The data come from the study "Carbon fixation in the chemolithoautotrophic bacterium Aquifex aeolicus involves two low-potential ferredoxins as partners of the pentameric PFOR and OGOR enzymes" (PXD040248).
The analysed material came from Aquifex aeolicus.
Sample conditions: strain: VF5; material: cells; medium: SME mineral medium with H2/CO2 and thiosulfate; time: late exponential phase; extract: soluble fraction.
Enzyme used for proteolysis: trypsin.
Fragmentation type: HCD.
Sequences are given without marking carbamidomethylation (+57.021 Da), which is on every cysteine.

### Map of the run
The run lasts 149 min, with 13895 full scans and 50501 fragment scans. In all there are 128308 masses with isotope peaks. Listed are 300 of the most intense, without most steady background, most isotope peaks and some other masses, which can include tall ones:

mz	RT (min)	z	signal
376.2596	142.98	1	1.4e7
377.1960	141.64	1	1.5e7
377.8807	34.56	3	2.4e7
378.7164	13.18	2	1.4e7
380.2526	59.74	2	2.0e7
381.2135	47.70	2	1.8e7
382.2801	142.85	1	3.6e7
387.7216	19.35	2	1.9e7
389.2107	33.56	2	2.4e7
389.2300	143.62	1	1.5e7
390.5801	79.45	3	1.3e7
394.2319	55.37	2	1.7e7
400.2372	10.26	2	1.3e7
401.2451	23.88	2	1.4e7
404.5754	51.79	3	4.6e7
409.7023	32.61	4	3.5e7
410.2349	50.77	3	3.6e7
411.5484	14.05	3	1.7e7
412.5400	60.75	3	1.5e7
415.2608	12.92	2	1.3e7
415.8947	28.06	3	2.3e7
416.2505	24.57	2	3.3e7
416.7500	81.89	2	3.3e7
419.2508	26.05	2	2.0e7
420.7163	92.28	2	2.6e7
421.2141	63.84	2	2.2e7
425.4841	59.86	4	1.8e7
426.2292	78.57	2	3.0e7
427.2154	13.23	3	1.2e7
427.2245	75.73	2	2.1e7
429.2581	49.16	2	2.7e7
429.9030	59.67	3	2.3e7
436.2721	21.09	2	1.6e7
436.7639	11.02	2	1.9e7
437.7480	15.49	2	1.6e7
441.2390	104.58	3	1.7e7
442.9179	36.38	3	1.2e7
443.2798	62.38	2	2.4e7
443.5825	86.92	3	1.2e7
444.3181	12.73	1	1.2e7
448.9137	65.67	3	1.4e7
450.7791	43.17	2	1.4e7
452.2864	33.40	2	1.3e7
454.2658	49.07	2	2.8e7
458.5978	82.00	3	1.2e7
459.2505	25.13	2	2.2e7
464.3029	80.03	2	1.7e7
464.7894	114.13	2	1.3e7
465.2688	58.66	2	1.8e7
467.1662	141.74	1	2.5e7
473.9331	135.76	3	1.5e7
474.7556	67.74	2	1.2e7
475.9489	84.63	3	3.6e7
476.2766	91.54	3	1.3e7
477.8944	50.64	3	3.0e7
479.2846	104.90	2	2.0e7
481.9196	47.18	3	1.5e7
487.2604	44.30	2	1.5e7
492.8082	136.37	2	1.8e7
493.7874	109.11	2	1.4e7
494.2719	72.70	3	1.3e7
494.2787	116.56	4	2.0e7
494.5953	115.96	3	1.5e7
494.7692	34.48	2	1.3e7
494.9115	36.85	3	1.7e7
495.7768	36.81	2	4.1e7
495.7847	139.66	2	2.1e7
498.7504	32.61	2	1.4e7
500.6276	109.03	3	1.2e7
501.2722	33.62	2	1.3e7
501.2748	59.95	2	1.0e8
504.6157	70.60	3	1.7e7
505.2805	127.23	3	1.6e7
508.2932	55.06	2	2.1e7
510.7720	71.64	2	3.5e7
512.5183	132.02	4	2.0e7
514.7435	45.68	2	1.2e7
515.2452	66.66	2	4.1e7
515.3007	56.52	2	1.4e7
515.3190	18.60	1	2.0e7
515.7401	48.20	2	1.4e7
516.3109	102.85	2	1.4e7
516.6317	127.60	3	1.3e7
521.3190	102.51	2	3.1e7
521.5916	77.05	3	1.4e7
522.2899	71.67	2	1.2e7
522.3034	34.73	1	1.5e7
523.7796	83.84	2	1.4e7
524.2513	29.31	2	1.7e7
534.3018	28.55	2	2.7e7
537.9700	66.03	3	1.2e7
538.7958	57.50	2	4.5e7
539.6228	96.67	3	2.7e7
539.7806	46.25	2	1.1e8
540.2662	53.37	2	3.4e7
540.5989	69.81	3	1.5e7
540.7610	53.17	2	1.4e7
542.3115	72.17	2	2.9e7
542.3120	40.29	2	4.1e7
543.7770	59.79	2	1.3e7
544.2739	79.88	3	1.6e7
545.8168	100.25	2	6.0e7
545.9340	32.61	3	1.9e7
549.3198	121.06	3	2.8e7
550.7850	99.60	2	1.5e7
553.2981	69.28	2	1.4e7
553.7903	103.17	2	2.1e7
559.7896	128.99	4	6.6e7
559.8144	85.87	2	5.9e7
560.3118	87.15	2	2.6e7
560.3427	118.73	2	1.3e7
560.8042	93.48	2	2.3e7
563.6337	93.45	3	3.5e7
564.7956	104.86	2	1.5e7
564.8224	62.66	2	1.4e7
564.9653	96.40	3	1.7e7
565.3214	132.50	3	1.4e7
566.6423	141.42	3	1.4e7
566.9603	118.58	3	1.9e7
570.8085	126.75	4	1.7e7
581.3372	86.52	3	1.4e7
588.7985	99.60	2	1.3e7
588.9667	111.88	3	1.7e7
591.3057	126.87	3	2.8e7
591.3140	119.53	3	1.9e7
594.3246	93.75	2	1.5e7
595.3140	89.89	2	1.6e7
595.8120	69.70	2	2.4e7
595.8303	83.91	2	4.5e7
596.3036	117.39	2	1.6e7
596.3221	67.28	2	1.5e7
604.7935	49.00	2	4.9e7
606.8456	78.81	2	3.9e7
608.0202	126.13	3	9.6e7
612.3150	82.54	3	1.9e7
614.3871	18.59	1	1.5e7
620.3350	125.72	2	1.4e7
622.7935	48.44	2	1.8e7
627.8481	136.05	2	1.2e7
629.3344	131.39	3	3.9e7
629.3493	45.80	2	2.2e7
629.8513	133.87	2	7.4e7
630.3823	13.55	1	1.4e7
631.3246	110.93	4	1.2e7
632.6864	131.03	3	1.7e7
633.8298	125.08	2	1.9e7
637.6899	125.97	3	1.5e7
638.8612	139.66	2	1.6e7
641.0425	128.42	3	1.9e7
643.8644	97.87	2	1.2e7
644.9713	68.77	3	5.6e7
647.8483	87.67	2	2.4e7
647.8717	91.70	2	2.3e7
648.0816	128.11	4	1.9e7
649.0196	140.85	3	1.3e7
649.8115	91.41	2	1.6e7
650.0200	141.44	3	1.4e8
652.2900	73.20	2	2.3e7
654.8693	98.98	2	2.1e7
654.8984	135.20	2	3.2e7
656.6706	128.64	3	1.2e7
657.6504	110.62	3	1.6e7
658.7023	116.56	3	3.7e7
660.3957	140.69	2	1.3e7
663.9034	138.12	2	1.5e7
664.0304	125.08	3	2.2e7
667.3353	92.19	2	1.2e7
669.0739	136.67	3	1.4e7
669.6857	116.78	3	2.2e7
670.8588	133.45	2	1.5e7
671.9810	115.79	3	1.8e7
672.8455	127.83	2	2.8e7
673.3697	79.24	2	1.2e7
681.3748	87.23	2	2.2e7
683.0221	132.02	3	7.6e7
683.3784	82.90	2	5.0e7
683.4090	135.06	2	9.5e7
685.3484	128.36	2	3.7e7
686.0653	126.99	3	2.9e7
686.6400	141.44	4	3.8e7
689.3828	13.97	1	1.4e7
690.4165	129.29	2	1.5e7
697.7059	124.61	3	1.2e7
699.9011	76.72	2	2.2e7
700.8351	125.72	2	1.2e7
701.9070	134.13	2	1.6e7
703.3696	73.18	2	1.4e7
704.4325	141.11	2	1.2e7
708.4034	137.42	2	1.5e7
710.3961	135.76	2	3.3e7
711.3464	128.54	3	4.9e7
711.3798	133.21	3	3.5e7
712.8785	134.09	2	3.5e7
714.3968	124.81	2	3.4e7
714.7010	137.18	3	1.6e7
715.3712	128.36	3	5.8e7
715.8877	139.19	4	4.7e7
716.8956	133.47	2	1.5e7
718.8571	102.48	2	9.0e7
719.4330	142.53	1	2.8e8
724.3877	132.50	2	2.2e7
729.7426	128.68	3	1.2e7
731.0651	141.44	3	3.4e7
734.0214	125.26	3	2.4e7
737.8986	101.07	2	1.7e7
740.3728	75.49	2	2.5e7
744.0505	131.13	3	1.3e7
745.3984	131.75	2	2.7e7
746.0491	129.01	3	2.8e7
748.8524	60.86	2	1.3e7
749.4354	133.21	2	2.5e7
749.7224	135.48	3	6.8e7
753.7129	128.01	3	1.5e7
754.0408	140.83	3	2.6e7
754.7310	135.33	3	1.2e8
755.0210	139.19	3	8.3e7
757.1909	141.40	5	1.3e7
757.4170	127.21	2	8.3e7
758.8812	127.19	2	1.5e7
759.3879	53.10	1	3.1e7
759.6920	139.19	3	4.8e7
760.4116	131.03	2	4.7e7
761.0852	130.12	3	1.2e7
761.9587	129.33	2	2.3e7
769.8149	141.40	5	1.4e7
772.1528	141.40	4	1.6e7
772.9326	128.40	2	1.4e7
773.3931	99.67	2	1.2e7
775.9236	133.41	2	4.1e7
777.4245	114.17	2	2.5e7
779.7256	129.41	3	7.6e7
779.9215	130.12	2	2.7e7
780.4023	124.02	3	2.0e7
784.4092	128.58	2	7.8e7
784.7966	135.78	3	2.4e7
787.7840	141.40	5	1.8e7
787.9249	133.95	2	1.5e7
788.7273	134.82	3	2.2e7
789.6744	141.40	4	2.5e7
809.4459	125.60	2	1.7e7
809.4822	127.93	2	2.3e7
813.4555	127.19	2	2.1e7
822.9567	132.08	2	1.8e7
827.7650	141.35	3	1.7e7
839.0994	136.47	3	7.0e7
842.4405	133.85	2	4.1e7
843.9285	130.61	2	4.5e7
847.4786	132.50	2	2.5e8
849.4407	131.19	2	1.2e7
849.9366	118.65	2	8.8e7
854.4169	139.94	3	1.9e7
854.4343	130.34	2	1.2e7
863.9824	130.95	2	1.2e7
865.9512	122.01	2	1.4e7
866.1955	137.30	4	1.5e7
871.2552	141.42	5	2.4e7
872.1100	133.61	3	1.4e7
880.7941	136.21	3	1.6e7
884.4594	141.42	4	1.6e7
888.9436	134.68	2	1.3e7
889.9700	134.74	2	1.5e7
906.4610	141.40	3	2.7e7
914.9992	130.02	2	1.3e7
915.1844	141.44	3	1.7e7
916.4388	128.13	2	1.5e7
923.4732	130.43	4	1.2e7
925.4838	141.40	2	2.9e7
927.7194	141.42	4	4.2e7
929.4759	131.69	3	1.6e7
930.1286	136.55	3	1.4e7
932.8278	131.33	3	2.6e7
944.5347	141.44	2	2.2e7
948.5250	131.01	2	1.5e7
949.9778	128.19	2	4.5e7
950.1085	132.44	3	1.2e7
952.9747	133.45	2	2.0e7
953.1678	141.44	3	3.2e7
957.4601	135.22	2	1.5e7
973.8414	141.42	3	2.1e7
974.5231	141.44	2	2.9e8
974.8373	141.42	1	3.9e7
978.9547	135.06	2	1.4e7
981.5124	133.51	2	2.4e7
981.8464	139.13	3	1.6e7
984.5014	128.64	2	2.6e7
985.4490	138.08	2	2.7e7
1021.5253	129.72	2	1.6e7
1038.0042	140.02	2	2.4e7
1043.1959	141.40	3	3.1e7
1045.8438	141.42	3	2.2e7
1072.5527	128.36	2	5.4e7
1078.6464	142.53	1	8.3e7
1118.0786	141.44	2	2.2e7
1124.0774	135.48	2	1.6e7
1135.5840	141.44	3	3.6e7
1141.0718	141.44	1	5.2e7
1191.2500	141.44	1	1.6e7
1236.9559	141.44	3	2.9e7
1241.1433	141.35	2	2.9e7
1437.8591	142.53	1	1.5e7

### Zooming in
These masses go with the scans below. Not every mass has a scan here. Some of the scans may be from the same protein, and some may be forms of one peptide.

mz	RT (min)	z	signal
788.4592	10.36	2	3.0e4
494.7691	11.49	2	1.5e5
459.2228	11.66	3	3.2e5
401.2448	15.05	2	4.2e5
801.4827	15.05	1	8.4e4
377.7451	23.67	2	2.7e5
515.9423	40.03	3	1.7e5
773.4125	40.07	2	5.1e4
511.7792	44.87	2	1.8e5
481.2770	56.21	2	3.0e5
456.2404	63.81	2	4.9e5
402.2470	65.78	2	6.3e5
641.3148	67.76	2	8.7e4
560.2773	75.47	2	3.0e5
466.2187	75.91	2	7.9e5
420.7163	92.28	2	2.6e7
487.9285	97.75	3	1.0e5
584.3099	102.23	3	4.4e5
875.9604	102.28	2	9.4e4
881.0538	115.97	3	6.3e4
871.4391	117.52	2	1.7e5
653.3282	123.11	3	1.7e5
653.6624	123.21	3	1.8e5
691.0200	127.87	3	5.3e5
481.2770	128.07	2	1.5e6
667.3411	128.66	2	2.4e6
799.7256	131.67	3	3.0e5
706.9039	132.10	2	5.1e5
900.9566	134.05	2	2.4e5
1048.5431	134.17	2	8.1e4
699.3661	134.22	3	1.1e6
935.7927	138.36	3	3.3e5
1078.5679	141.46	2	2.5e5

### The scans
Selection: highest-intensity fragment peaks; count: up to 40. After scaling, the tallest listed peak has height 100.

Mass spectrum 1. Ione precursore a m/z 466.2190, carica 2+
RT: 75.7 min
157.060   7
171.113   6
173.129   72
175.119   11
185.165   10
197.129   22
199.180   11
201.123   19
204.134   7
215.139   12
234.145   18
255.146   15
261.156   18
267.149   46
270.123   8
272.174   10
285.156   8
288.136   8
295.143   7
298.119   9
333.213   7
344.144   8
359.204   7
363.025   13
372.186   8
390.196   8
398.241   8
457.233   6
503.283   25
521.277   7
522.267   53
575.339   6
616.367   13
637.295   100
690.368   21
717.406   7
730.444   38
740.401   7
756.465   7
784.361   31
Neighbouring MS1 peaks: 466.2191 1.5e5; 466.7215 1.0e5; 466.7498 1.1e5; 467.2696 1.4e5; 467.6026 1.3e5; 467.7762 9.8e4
Marked peaks: {"y1": 175.119, "y2": 272.174, "y3": 359.204, "y4": 522.267, "y5": 637.295, "y6": 784.361, "b2": 295.143, "y2-NH3": 255.146, "a2": 267.149}
Shortlist:
1. FFDYSPR	confident, 99%
Source protein: 4Fe-4S ferredoxin-type domain-containing protein (aq_391, O66712)

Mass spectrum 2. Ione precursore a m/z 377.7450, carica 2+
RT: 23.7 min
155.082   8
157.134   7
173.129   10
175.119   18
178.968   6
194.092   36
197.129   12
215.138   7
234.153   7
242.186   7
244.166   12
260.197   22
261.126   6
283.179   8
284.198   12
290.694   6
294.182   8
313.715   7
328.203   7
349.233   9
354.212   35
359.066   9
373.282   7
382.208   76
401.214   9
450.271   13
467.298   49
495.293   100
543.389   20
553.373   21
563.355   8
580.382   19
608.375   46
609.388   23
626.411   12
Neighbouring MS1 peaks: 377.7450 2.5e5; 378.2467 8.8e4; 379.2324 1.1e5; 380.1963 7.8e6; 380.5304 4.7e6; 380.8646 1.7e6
Marked peaks: no assignments
Shortlist: no reliable match

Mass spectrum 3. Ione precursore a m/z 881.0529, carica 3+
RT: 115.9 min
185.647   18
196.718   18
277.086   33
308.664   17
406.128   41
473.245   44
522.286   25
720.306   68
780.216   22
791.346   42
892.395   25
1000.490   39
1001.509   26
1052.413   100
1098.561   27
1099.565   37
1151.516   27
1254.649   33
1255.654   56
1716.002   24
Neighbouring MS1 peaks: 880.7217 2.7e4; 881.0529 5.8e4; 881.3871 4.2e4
Marked peaks: {"y4": 473.245, "y6": 720.306, "y7": 791.346, "y8": 892.395, "y9": 1052.413}
Shortlist:
1. FKEYLFGCLNCGVCTASCPSNR selected as M+1	tentative, 55%
Source protein: 4Fe-4S ferredoxin-type domain-containing protein (aq_391, O66712), if the peptide is right

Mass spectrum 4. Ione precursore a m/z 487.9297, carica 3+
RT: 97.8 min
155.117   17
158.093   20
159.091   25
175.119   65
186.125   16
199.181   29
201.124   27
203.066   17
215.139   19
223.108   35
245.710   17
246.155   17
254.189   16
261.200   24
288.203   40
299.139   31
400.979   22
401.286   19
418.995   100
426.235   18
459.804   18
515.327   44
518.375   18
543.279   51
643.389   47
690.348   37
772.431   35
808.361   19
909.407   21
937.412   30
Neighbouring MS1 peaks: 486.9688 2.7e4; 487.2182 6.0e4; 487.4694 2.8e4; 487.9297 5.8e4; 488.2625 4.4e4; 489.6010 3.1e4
Marked peaks: {"y1": 175.119, "y2": 288.203, "y3": 401.286, "y4": 515.327, "y5": 643.389, "y6": 772.431, "b5": 543.279, "b6": 690.348, "y1-NH3": 158.093}
Shortlist:
1. KDLDAFEQNLIR	confident, 99%
Source protein: Uncharacterized protein aq_372 (aq_372, O66695)

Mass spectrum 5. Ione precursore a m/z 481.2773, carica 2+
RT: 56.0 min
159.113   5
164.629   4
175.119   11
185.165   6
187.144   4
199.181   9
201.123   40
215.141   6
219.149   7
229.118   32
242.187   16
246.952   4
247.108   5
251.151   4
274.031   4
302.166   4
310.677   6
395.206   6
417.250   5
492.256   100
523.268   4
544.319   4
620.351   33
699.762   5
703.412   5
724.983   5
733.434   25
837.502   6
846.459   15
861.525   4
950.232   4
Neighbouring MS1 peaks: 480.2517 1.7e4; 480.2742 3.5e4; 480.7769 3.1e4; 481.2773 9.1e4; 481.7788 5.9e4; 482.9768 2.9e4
Marked peaks: {"y1": 175.119, "y3": 395.206, "y4": 492.256, "y5": 620.351, "y5 2+": 310.677, "y6": 733.434, "b2": 229.118, "y5-NH3 2+": 302.166, "a2": 201.123, "internal LK": 242.187}
Shortlist:
1. DLLKPYGR	confident, 99%
Source protein: 4Fe-4S ferredoxin-type domain-containing protein (aq_391, O66712)

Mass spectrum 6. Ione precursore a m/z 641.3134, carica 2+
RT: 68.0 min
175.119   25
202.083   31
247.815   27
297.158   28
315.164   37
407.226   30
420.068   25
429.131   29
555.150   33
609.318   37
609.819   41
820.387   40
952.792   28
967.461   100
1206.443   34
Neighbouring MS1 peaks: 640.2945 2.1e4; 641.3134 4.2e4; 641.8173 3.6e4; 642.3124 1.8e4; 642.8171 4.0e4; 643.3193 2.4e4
Marked peaks: {"y3": 407.226, "y7": 820.387, "y8": 967.461, "b2": 202.083, "b3": 315.164, "b3-H2O": 297.158}
Shortlist:
1. NSIFANNNPYK	fairly confident, 85%
Source protein: Uncharacterized protein aq_372 (aq_372, O66695)

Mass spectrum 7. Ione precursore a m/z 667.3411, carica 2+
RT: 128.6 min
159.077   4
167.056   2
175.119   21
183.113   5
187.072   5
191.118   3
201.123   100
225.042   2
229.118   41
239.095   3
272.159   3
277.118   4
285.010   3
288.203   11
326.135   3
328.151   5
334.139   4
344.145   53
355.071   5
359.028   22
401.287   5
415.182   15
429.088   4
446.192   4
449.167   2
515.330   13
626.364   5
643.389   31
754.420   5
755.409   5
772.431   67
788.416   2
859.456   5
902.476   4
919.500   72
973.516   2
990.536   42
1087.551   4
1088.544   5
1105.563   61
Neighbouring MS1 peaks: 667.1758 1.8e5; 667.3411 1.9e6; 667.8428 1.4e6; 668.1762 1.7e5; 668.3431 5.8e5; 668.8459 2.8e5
Compared with scan 4, the neutral mass is about 128.10 Da lighter. The peaks in common include that scan's y1, y2, y3, y4, y5 and y6. Moved by the same mass: scan 4's b5 to 415.182 (b4 here).
Marked peaks: {"y1": 175.119, "y2": 288.203, "y3": 401.287, "y4": 515.330, "y5": 643.389, "y6": 772.431, "y7": 919.500, "y8": 990.536, "y9": 1105.563, "b2": 229.118, "b3": 344.145, "b4": 415.182, "y5-NH3": 626.364, "y6-H2O": 754.420, "y6-NH3": 755.409, "y7-NH3": 902.476, "y8-NH3": 973.516, "y9-H2O": 1087.551, "y9-NH3": 1088.544, "b3-H2O": 326.135, "a2": 201.123, "internal DA-CO": 159.077, "internal DA": 187.072, "internal FE": 277.118, "internal DAF": 334.139}
Shortlist:
1. DLDAFEQNLIR	confident, 99%
Source protein: Uncharacterized protein aq_372 (aq_372, O66695)

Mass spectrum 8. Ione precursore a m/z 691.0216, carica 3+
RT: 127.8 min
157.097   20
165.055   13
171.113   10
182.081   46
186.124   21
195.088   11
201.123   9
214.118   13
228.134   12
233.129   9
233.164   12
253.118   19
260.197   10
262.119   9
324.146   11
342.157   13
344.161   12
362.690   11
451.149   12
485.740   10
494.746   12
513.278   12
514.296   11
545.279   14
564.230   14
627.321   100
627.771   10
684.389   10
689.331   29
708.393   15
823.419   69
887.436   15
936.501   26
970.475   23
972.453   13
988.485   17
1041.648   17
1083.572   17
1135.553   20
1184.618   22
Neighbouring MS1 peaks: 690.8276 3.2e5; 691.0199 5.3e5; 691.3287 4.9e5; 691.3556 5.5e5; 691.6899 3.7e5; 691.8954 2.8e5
Marked peaks: {"y2": 260.197, "y6": 708.393, "y7": 823.419, "y8": 936.501, "y9": 1083.572, "y10": 1184.618, "b4": 513.278, "b5": 627.321, "b6 2+": 362.690, "b7": 887.436, "b8": 988.485, "b8 2+": 494.746, "b9": 1135.553, "b8-H2O": 970.475, "b8-H2O 2+": 485.740, "internal N(deam)GYD": 451.149}
Shortlist:
1. NRLENPYTFIN(deam)GYDIIK	confident, 98%
Source protein: Uncharacterized protein aq_372 (aq_372, O66695)

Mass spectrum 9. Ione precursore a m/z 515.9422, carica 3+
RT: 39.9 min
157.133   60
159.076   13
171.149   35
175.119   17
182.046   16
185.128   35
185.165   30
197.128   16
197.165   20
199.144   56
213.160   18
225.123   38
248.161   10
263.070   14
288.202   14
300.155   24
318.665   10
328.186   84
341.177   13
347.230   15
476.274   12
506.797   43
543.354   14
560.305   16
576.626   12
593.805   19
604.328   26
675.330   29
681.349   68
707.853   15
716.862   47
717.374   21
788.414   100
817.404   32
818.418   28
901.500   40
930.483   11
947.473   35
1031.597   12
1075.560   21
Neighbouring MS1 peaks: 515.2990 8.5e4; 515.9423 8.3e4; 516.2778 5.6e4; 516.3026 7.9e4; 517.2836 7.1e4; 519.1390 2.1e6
Marked peaks: {"y3": 347.230, "y4": 476.274, "y5": 604.328, "y7": 818.418, "y8": 947.473, "y9": 1075.560, "y12 2+": 681.349, "y13 2+": 716.862, "b2": 185.128, "y10-NH3 2+": 593.805, "y13-H2O 2+": 707.853, "a2": 157.133}
Shortlist:
1. LASAQKEDVQESIK	confident, 99%
Source protein: HupH hydrogenase expression protein C-terminal domain-containing protein (aq_669, O66900)
Further peaks fit a co-eluting peptide: KILDENGLK/2 at m/z 515.30, with y5 560.305, y6 675.330, y7 788.414, y8 901.500

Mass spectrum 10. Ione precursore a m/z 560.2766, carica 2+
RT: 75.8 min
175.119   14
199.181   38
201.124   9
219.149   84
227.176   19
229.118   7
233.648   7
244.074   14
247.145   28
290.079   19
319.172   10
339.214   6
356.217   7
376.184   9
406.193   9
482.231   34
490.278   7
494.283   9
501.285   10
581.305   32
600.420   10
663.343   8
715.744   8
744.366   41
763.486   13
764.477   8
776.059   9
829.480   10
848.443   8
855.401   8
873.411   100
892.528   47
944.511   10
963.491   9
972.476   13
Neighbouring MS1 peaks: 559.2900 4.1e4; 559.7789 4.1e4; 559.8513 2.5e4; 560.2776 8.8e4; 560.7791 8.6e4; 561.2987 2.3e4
Marked peaks: {"y1": 175.119, "y3": 319.172, "y4": 482.231, "y5": 581.305, "y6": 744.366, "y7": 873.411, "y8": 972.476, "b2": 247.145, "b3": 376.184, "y7-H2O": 855.401, "a2": 219.149, "internal VE-CO": 201.124, "internal VE": 229.118}
Shortlist:
1. FVEYVYSGR	confident, 99%
Source protein: Uncharacterized protein aq_372 (aq_372, O66695)

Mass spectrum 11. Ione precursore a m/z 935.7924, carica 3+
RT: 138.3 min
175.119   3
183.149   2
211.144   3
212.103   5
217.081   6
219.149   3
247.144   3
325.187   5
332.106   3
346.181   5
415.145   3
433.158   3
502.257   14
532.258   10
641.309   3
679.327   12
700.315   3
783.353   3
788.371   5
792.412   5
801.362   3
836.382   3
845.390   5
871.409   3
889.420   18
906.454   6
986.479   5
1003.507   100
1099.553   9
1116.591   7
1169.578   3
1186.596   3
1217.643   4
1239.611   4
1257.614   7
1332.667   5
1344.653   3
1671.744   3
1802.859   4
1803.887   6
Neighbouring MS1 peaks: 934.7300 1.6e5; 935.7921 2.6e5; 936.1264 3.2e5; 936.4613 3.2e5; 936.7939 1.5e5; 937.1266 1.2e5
Marked peaks: {"y1": 175.119, "y3": 346.181, "y4": 532.258, "y5": 679.327, "y6": 792.412, "y7": 906.454, "y8": 1003.507, "y8 2+": 502.257, "y9": 1116.591, "y10": 1217.643, "y11": 1332.667, "b2": 247.144, "b6": 641.309, "b7": 788.371, "b8": 889.420, "b9": 986.479, "b10": 1099.553, "b11": 1186.596, "b12": 1257.614, "b13": 1344.653, "b16 2+": 845.390, "b17": 1802.859, "b8-H2O": 871.409, "b12-H2O": 1239.611, "b16-H2O": 1671.744, "b16-H2O 2+": 836.382, "a2": 219.149, "internal PL-CO": 183.149, "internal PL": 211.144, "internal PN": 212.103, "internal SE": 217.081, "internal LPN": 325.187, "internal SED": 332.106, "internal SEDT": 433.158}
Shortlist:
1. VFGAEHFTPLSASEDTLPNLFWNGR	confident, 99%
Source protein: Uncharacterized protein aq_372 (aq_372, O66695)

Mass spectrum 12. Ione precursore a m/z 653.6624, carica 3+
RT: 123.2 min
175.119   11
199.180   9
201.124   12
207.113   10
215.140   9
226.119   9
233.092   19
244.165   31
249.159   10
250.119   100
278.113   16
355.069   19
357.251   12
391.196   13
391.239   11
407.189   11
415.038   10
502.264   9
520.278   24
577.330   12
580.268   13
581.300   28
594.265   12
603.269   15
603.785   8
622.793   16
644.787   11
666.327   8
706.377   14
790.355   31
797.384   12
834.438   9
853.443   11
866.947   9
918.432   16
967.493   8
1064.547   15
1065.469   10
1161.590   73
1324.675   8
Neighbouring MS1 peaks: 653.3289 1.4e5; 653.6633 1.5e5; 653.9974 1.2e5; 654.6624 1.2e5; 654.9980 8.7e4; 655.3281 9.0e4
Marked peaks: {"y2": 244.165, "y3": 391.239, "y5": 577.330, "y6": 706.377, "y7": 853.443, "y8": 967.493, "y9": 1064.547, "y10": 1161.590, "y10 2+": 581.300, "y11": 1324.675, "b2": 278.113, "b3": 391.196, "b6": 797.384, "a2": 250.119, "internal DKY": 407.189, "internal YIDK": 520.278}
Shortlist:
1. NYIDKYPPNFESVFPK selected as M+1	confident, 99%
Source protein: Uncharacterized protein aq_372 (aq_372, O66695)

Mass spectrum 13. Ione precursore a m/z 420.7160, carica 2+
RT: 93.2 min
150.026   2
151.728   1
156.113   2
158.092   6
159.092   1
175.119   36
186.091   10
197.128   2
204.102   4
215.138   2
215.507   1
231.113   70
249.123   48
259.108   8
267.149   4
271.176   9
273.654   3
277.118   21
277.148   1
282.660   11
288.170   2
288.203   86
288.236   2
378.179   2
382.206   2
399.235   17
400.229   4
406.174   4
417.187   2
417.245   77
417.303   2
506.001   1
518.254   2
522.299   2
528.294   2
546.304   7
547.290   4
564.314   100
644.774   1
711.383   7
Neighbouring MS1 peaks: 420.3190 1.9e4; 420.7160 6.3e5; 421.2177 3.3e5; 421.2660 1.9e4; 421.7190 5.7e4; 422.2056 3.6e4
Marked peaks: no assignments
Shortlist: no peptide assigned

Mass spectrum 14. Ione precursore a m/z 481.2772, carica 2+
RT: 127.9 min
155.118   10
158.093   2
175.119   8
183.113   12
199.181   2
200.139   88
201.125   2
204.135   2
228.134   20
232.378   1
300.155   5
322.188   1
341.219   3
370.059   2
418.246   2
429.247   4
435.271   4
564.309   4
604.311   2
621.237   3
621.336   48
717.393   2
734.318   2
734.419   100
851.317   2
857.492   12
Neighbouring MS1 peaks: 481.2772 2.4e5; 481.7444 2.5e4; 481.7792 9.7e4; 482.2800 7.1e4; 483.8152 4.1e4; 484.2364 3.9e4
Marked peaks: {"y1": 175.119, "y2": 322.188, "y3": 435.271, "y4": 564.309, "y5": 621.336, "y6": 734.419, "b2": 228.134, "b3": 341.219, "y1-NH3": 158.093, "y3-NH3": 418.246, "y5-NH3": 604.311, "y6-NH3": 717.393, "a2": 200.139, "internal LGE": 300.155}
Shortlist:
1. NILGELFR	confident, 99%
Source protein: Uncharacterized protein aq_372 (aq_372, O66695)

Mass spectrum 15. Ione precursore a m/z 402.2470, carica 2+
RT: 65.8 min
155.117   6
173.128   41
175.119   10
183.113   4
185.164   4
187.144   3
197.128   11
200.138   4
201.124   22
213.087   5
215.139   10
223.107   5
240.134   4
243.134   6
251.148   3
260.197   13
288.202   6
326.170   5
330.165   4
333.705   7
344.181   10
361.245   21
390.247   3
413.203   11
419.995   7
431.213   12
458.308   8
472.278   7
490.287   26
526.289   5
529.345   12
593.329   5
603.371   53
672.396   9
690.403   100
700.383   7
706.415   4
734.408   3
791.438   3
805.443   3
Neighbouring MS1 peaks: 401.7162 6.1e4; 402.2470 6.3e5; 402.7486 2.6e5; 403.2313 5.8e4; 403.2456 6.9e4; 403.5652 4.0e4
Marked peaks: {"y2": 260.197, "y3": 361.245, "y4": 490.287, "y5": 603.371, "y6": 690.403, "b2": 201.124, "y4-H2O": 472.278, "y6-H2O": 672.396, "b2-H2O": 183.113, "b5-H2O": 526.289, "a2": 173.128, "internal TL-CO": 187.144, "internal TL-H2O": 197.128, "internal TL": 215.139, "internal IE": 243.134, "internal IET-H2O": 326.170, "internal SIE": 330.165, "internal IET": 344.181, "internal SIET": 431.213}
Shortlist:
1. LSIETLK	confident, 98%
Source protein: Uncharacterized protein aq_372 (aq_372, O66695)

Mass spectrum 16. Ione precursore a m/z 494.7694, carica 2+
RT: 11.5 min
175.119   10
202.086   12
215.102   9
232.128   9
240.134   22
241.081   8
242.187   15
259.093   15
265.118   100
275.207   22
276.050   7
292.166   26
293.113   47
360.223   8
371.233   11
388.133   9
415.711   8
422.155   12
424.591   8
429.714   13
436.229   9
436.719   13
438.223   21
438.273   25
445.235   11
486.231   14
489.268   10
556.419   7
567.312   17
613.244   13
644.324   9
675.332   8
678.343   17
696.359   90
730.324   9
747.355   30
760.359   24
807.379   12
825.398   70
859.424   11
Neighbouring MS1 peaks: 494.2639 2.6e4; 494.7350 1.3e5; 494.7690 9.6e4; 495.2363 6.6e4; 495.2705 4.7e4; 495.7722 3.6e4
Marked peaks: {"y2": 232.128, "y3": 360.223, "y4": 489.268, "y6": 747.355, "y7 2+": 438.223, "b2": 242.187, "b3": 371.233, "b7 2+": 436.229, "y2-NH3": 215.102, "y6-NH3": 730.324, "y7-NH3 2+": 429.714}
Shortlist:
1. LKEEEKNV	confident, 99%
Source protein: HupH hydrogenase expression protein C-terminal domain-containing protein (aq_669, O66900)
Further peaks fit a co-eluting peptide: YEEEYKK/2 at m/z 494.73, with y2 275.207, b2 293.113, b3 422.155, y3 438.273, y4 567.312, y5 696.359, y6 825.398

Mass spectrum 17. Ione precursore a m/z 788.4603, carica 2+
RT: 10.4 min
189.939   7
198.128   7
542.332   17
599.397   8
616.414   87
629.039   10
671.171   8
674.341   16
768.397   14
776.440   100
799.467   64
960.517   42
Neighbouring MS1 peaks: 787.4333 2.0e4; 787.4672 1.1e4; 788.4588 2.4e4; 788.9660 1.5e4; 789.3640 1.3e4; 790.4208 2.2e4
Marked peaks: no assignments
Shortlist: unidentified

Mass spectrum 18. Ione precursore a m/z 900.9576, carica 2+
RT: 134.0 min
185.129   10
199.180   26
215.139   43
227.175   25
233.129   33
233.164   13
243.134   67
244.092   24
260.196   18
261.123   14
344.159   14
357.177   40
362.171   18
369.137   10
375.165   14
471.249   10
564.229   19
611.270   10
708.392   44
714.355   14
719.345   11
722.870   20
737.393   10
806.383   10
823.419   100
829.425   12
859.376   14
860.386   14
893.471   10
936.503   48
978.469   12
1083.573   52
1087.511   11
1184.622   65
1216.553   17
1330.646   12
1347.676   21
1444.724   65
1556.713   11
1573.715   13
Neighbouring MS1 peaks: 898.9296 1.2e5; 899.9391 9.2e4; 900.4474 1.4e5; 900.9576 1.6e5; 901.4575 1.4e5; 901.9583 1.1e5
Compared with scan 8, this peptide measures about 270.14 Da lighter. The peaks in common include that scan's y2, y6, y7, y8, y9 and y10. Shifted by that mass: that scan's b4 to 243.134 (b2 here), b5 to 357.177 (b3 here).
Marked peaks: {"y2": 260.196, "y6": 708.392, "y7": 823.419, "y8": 936.503, "y9": 1083.573, "y10": 1184.622, "y11": 1347.676, "y12": 1444.724, "y12 2+": 722.870, "b2": 243.134, "b3": 357.177, "y11-NH3": 1330.646, "y12-NH3 2+": 714.355, "a2": 215.139, "internal II-CO": 199.180, "internal II": 227.175, "internal PY-CO": 233.129, "internal EN": 244.092, "internal PY": 261.123, "internal PYT-H2O": 344.159, "internal PYT": 362.171, "internal NPY": 375.165}
Shortlist:
1. LENPYTFIN(deam)GYDIIK	confident, 99%
Source protein: Uncharacterized protein aq_372 (aq_372, O66695)

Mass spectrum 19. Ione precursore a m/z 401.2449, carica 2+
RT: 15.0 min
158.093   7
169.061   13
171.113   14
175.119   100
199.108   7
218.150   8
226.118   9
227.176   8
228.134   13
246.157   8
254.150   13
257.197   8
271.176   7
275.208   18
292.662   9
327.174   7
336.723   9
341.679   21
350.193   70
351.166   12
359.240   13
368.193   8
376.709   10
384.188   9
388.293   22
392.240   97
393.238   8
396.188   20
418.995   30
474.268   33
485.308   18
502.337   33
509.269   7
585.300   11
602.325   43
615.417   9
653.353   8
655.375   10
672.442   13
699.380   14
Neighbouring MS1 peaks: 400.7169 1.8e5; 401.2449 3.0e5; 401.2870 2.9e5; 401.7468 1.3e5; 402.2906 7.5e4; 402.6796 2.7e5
Marked peaks: {"y2": 275.208, "y3": 388.293, "y4": 502.337, "y5": 615.417, "y6": 672.442, "y6 2+": 336.723, "b6": 655.375, "y2-H2O": 257.197, "y4-NH3": 485.308, "b2-H2O": 169.061, "b4-H2O": 396.188, "b5-H2O": 509.269, "precursor-H2O 2+": 392.240}
Shortlist:
1. EGLNLKK	confident, 98%
Source protein: Uncharacterized protein aq_372 (aq_372, O66695)
Further peaks fit a co-eluting peptide: TPQDIAR/2 at m/z 400.72, with y1 175.119, b2 199.108, y2 246.157, y3 359.240, y4 474.268, y5 602.325, y6 699.380

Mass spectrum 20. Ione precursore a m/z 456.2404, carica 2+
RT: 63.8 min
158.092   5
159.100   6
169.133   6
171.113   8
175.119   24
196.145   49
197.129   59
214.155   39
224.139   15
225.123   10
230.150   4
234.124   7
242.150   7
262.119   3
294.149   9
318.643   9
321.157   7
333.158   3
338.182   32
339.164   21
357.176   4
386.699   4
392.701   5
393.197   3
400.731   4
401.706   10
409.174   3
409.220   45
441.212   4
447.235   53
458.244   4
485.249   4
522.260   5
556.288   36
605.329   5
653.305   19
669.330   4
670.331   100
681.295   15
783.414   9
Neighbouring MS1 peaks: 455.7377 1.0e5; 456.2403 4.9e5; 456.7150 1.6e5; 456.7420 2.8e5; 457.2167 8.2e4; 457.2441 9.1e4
Marked peaks: {"y1": 175.119, "y2": 338.182, "y3": 409.220, "y4": 556.288, "y5": 670.331, "y6": 783.414, "b2": 242.150, "y1-NH3": 158.092, "y2-NH3": 321.157, "y5-NH3": 653.305, "b2-H2O": 224.139, "b2-NH3": 225.123, "b3-NH3": 339.164, "b4-H2O": 485.249, "a2": 214.155, "precursor-H2O 2+": 447.235, "internal NF-CO": 234.124, "internal NF": 262.119, "internal NFA": 333.158}
Shortlist:
1. QINFAYR	confident, 99%
Source protein: Uncharacterized protein aq_372 (aq_372, O66695)

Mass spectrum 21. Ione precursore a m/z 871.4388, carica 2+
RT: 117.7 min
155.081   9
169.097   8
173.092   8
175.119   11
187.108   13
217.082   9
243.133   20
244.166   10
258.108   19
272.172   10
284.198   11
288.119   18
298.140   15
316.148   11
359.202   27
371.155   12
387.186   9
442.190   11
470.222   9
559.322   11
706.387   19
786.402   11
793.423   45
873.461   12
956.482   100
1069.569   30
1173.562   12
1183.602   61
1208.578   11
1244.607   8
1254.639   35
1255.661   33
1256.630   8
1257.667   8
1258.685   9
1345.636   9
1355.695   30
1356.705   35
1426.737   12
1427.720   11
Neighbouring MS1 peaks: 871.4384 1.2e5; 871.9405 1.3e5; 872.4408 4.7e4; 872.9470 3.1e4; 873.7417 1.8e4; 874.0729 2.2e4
Marked peaks: {"y1": 175.119, "y2": 272.172, "y3": 359.202, "y5": 559.322, "y6": 706.387, "y7": 793.423, "y8": 956.482, "y9": 1069.569, "y10": 1183.602, "y11": 1254.639, "y12": 1355.695, "y13": 1426.737, "b2": 187.108, "b3": 316.148, "b4": 387.186, "b8": 786.402, "b2-H2O": 169.097, "b3-H2O": 298.140, "b5-H2O": 470.222, "internal AT-H2O": 155.081, "internal AT": 173.092, "internal SE": 217.082, "internal SEA": 288.119, "y12 isotope": 1356.705}
Shortlist:
1. VSEATANIYSFSISPR	confident, 99%
Source protein: Uncharacterized protein aq_372 (aq_372, O66695)

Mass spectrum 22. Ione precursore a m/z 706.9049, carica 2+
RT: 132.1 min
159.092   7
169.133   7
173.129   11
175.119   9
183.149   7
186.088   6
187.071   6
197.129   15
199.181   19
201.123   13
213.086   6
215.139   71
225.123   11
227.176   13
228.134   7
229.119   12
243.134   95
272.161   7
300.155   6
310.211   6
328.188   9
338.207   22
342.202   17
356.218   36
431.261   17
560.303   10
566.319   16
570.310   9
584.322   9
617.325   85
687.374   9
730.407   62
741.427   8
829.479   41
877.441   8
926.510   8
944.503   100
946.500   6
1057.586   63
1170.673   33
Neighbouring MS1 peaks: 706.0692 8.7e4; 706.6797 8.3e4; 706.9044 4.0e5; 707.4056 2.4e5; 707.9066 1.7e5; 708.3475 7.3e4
Marked peaks: {"y4": 431.261, "y5": 560.303, "y6": 617.325, "y7": 730.407, "y8": 829.479, "y9": 944.503, "y10": 1057.586, "y11": 1170.673, "b2": 243.134, "b3": 356.218, "b2-H2O": 225.123, "b3-H2O": 338.207, "b5-H2O": 566.319, "a2": 215.139, "internal GQ": 186.088, "internal GE": 187.071, "internal LL-CO": 199.181, "internal LD-CO": 201.123, "internal LL": 227.176, "internal QV": 228.134, "internal LD": 229.119, "internal LGE": 300.155, "internal LDV": 328.188, "internal LLD": 342.202}
Shortlist:
1. ELLLDVLGEGQVK	confident, 99%
Source protein: HupH hydrogenase expression protein C-terminal domain-containing protein (aq_669, O66900)

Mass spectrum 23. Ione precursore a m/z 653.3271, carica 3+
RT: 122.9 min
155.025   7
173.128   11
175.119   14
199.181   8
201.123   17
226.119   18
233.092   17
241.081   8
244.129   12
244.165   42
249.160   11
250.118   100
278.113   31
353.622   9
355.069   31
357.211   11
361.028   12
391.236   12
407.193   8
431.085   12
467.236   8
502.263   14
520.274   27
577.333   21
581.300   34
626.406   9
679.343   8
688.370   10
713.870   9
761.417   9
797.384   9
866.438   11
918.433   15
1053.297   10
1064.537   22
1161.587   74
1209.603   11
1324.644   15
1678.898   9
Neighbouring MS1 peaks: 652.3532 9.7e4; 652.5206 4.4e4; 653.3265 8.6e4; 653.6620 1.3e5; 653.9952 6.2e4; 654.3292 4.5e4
Marked peaks: {"y2": 244.165, "y3": 391.236, "y5": 577.333, "y9": 1064.537, "y10": 1161.587, "y10 2+": 581.300, "y11": 1324.644, "b2": 278.113, "b6": 797.384, "y6-H2O": 688.370, "a2": 250.118, "internal DK": 244.129, "internal IDK": 357.211, "internal DKY": 407.193, "internal YIDK": 520.274}
Shortlist:
1. NYIDKYPPNFESVFPK	fairly confident, 90%
Source protein: Uncharacterized protein aq_372 (aq_372, O66695)

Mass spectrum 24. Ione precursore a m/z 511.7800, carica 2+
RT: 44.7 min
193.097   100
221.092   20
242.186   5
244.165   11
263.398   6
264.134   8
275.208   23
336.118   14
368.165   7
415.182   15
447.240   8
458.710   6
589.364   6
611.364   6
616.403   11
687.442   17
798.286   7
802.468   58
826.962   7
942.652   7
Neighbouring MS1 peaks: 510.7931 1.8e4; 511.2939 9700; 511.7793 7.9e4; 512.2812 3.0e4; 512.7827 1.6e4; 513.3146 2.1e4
Marked peaks: {"y2": 275.208, "y5": 616.403, "y6": 687.442, "y7": 802.468, "b2": 221.092, "b3": 336.118, "a2": 193.097, "internal IK": 242.186, "internal DADL": 415.182}
Shortlist:
1. GYDADLIKK	confident, 99%
Source protein: Uncharacterized protein aq_372 (aq_372, O66695)

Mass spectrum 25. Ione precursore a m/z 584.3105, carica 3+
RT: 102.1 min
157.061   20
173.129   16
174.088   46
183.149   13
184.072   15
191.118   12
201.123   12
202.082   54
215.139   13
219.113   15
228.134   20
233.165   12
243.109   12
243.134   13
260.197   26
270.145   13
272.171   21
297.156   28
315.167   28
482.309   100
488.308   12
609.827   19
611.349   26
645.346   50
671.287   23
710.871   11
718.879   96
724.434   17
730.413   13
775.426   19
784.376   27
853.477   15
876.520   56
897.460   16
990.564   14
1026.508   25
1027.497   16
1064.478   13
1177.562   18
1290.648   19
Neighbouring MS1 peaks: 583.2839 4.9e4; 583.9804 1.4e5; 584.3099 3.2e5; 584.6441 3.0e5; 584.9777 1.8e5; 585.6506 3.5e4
Compared with scan 6, this peptide measures about 469.30 Da heavier. Shared peaks include scan 6's b2 and b3. Shifted by that mass: that scan's y3 to 876.520 (y7 here).
Marked peaks: {"y2": 260.197, "y4": 488.308, "y7": 876.520, "y8": 990.564, "y10 2+": 609.827, "y11 2+": 645.346, "y12 2+": 718.879, "y13 2+": 775.426, "b2": 202.082, "b3": 315.167, "b2-H2O": 184.072, "b3-H2O": 297.156, "a2": 174.088, "internal SI-CO": 173.129, "internal FA-CO": 191.118, "internal SI": 201.123, "internal FA": 219.113, "internal PYKDII": 730.413}
Shortlist:
1. NSIFANNNPYKDIIK	confident, 99%
Source protein: Uncharacterized protein aq_372 (aq_372, O66695)

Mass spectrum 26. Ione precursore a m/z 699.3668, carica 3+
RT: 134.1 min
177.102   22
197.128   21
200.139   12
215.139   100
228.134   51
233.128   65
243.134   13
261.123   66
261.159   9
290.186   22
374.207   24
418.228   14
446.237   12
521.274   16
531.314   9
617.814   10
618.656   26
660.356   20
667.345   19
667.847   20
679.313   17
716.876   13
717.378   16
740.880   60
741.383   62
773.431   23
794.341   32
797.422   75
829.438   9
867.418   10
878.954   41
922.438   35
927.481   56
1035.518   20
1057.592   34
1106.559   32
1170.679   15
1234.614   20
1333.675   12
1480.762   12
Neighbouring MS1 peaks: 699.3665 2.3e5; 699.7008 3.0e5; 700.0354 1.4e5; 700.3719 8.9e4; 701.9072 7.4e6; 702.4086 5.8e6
Marked peaks: {"y5": 679.313, "y6": 794.341, "y7": 922.438, "y8": 1035.518, "y9": 1106.559, "y10": 1234.614, "y10 2+": 617.814, "y11": 1333.675, "y11 2+": 667.345, "y12": 1480.762, "y12 2+": 740.880, "y13 2+": 797.422, "y14 2+": 878.954, "y15 2+": 927.481, "y15 3+": 618.656, "b2": 243.134, "a2": 215.139, "internal VQ-CO": 200.139, "internal VQ": 228.134, "internal PY-CO": 233.128, "internal PY": 261.123, "internal IF": 261.159, "internal IPY": 374.207, "internal FVQA": 446.237, "internal PYIF": 521.274, "y11 2+ isotope": 667.847, "y12 2+ isotope": 741.383}
Shortlist:
1. EIPYIFVQALKDENFNR	confident, 99%
Source protein: Uncharacterized protein aq_372 (aq_372, O66695)

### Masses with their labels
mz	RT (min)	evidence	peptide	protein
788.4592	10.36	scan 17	unknown	-
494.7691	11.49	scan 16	LKEEEKNV	HupH hydrogenase expression protein C-terminal domain-containing protein (O66900)
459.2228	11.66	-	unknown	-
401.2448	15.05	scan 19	EGLNLKK	aq_372
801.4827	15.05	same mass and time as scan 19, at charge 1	EGLNLKK	aq_372
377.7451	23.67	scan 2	unknown	-
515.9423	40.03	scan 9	LASAQKEDVQESIK	HupH hydrogenase expression protein C-terminal domain-containing protein (O66900)
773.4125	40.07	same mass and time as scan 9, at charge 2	LASAQKEDVQESIK	HupH hydrogenase expression protein C-terminal domain-containing protein (O66900)
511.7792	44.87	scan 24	GYDADLIKK	aq_372
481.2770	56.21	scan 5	DLLKPYGR	4Fe-4S ferredoxin-type domain-containing protein (O66712)
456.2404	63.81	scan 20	QINFAYR	aq_372
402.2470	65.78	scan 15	LSIETLK	aq_372
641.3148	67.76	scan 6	NSIFANNNPYK	aq_372
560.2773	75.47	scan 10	FVEYVYSGR	aq_372
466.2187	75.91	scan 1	FFDYSPR	4Fe-4S ferredoxin-type domain-containing protein (O66712)
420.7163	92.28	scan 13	unknown	-
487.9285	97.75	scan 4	KDLDAFEQNLIR	aq_372
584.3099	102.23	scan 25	NSIFANNNPYKDIIK	aq_372
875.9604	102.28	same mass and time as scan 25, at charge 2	NSIFANNNPYKDIIK	aq_372
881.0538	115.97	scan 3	FKEYLFGCLNCGVCTASCPSNR selected as M+1 (uncertain)	4Fe-4S ferredoxin-type domain-containing protein (O66712), if the peptide is right
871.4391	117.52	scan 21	VSEATANIYSFSISPR	aq_372
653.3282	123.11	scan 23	NYIDKYPPNFESVFPK	aq_372
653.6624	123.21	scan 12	NYIDKYPPNFESVFPK selected as M+1	aq_372
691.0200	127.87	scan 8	NRLENPYTFIN(deam)GYDIIK	aq_372
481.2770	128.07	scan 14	NILGELFR	aq_372
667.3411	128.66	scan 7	DLDAFEQNLIR	aq_372
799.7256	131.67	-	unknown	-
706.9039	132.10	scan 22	ELLLDVLGEGQVK	HupH hydrogenase expression protein C-terminal domain-containing protein (O66900)
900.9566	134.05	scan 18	LENPYTFIN(deam)GYDIIK	aq_372
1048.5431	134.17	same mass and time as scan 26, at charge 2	EIPYIFVQALKDENFNR	aq_372
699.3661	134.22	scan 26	EIPYIFVQALKDENFNR	aq_372
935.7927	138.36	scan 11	VFGAEHFTPLSASEDTLPNLFWNGR	aq_372
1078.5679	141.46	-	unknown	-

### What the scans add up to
- Scans 1 and 5: 2 peptides of 4Fe-4S ferredoxin-type domain-containing protein (aq_391, O66712). These scans cover residues 63-69 and 131-138 of its 250 residues. Scan 3 may belong here too.
- Scans 4, 6, 7, 8, 10, 11, 12, 14, 15, 18, 19, 20, 21, 23, 24, 25 and 26: 16 peptides of Uncharacterized protein aq_372 (aq_372, O66695). These scans cover residues 76-99, 104-118, 200-224, 280-287, 315-330, 337-361, 385-393, 424-437, 466-477 and 485-501 of its 531 residues.
- Scans 9, 16 and 22: 3 peptides of HupH hydrogenase expression protein C-terminal domain-containing protein (aq_669, O66900). These scans cover residues 41-53, 98-111 and 124-131 of its 131 residues.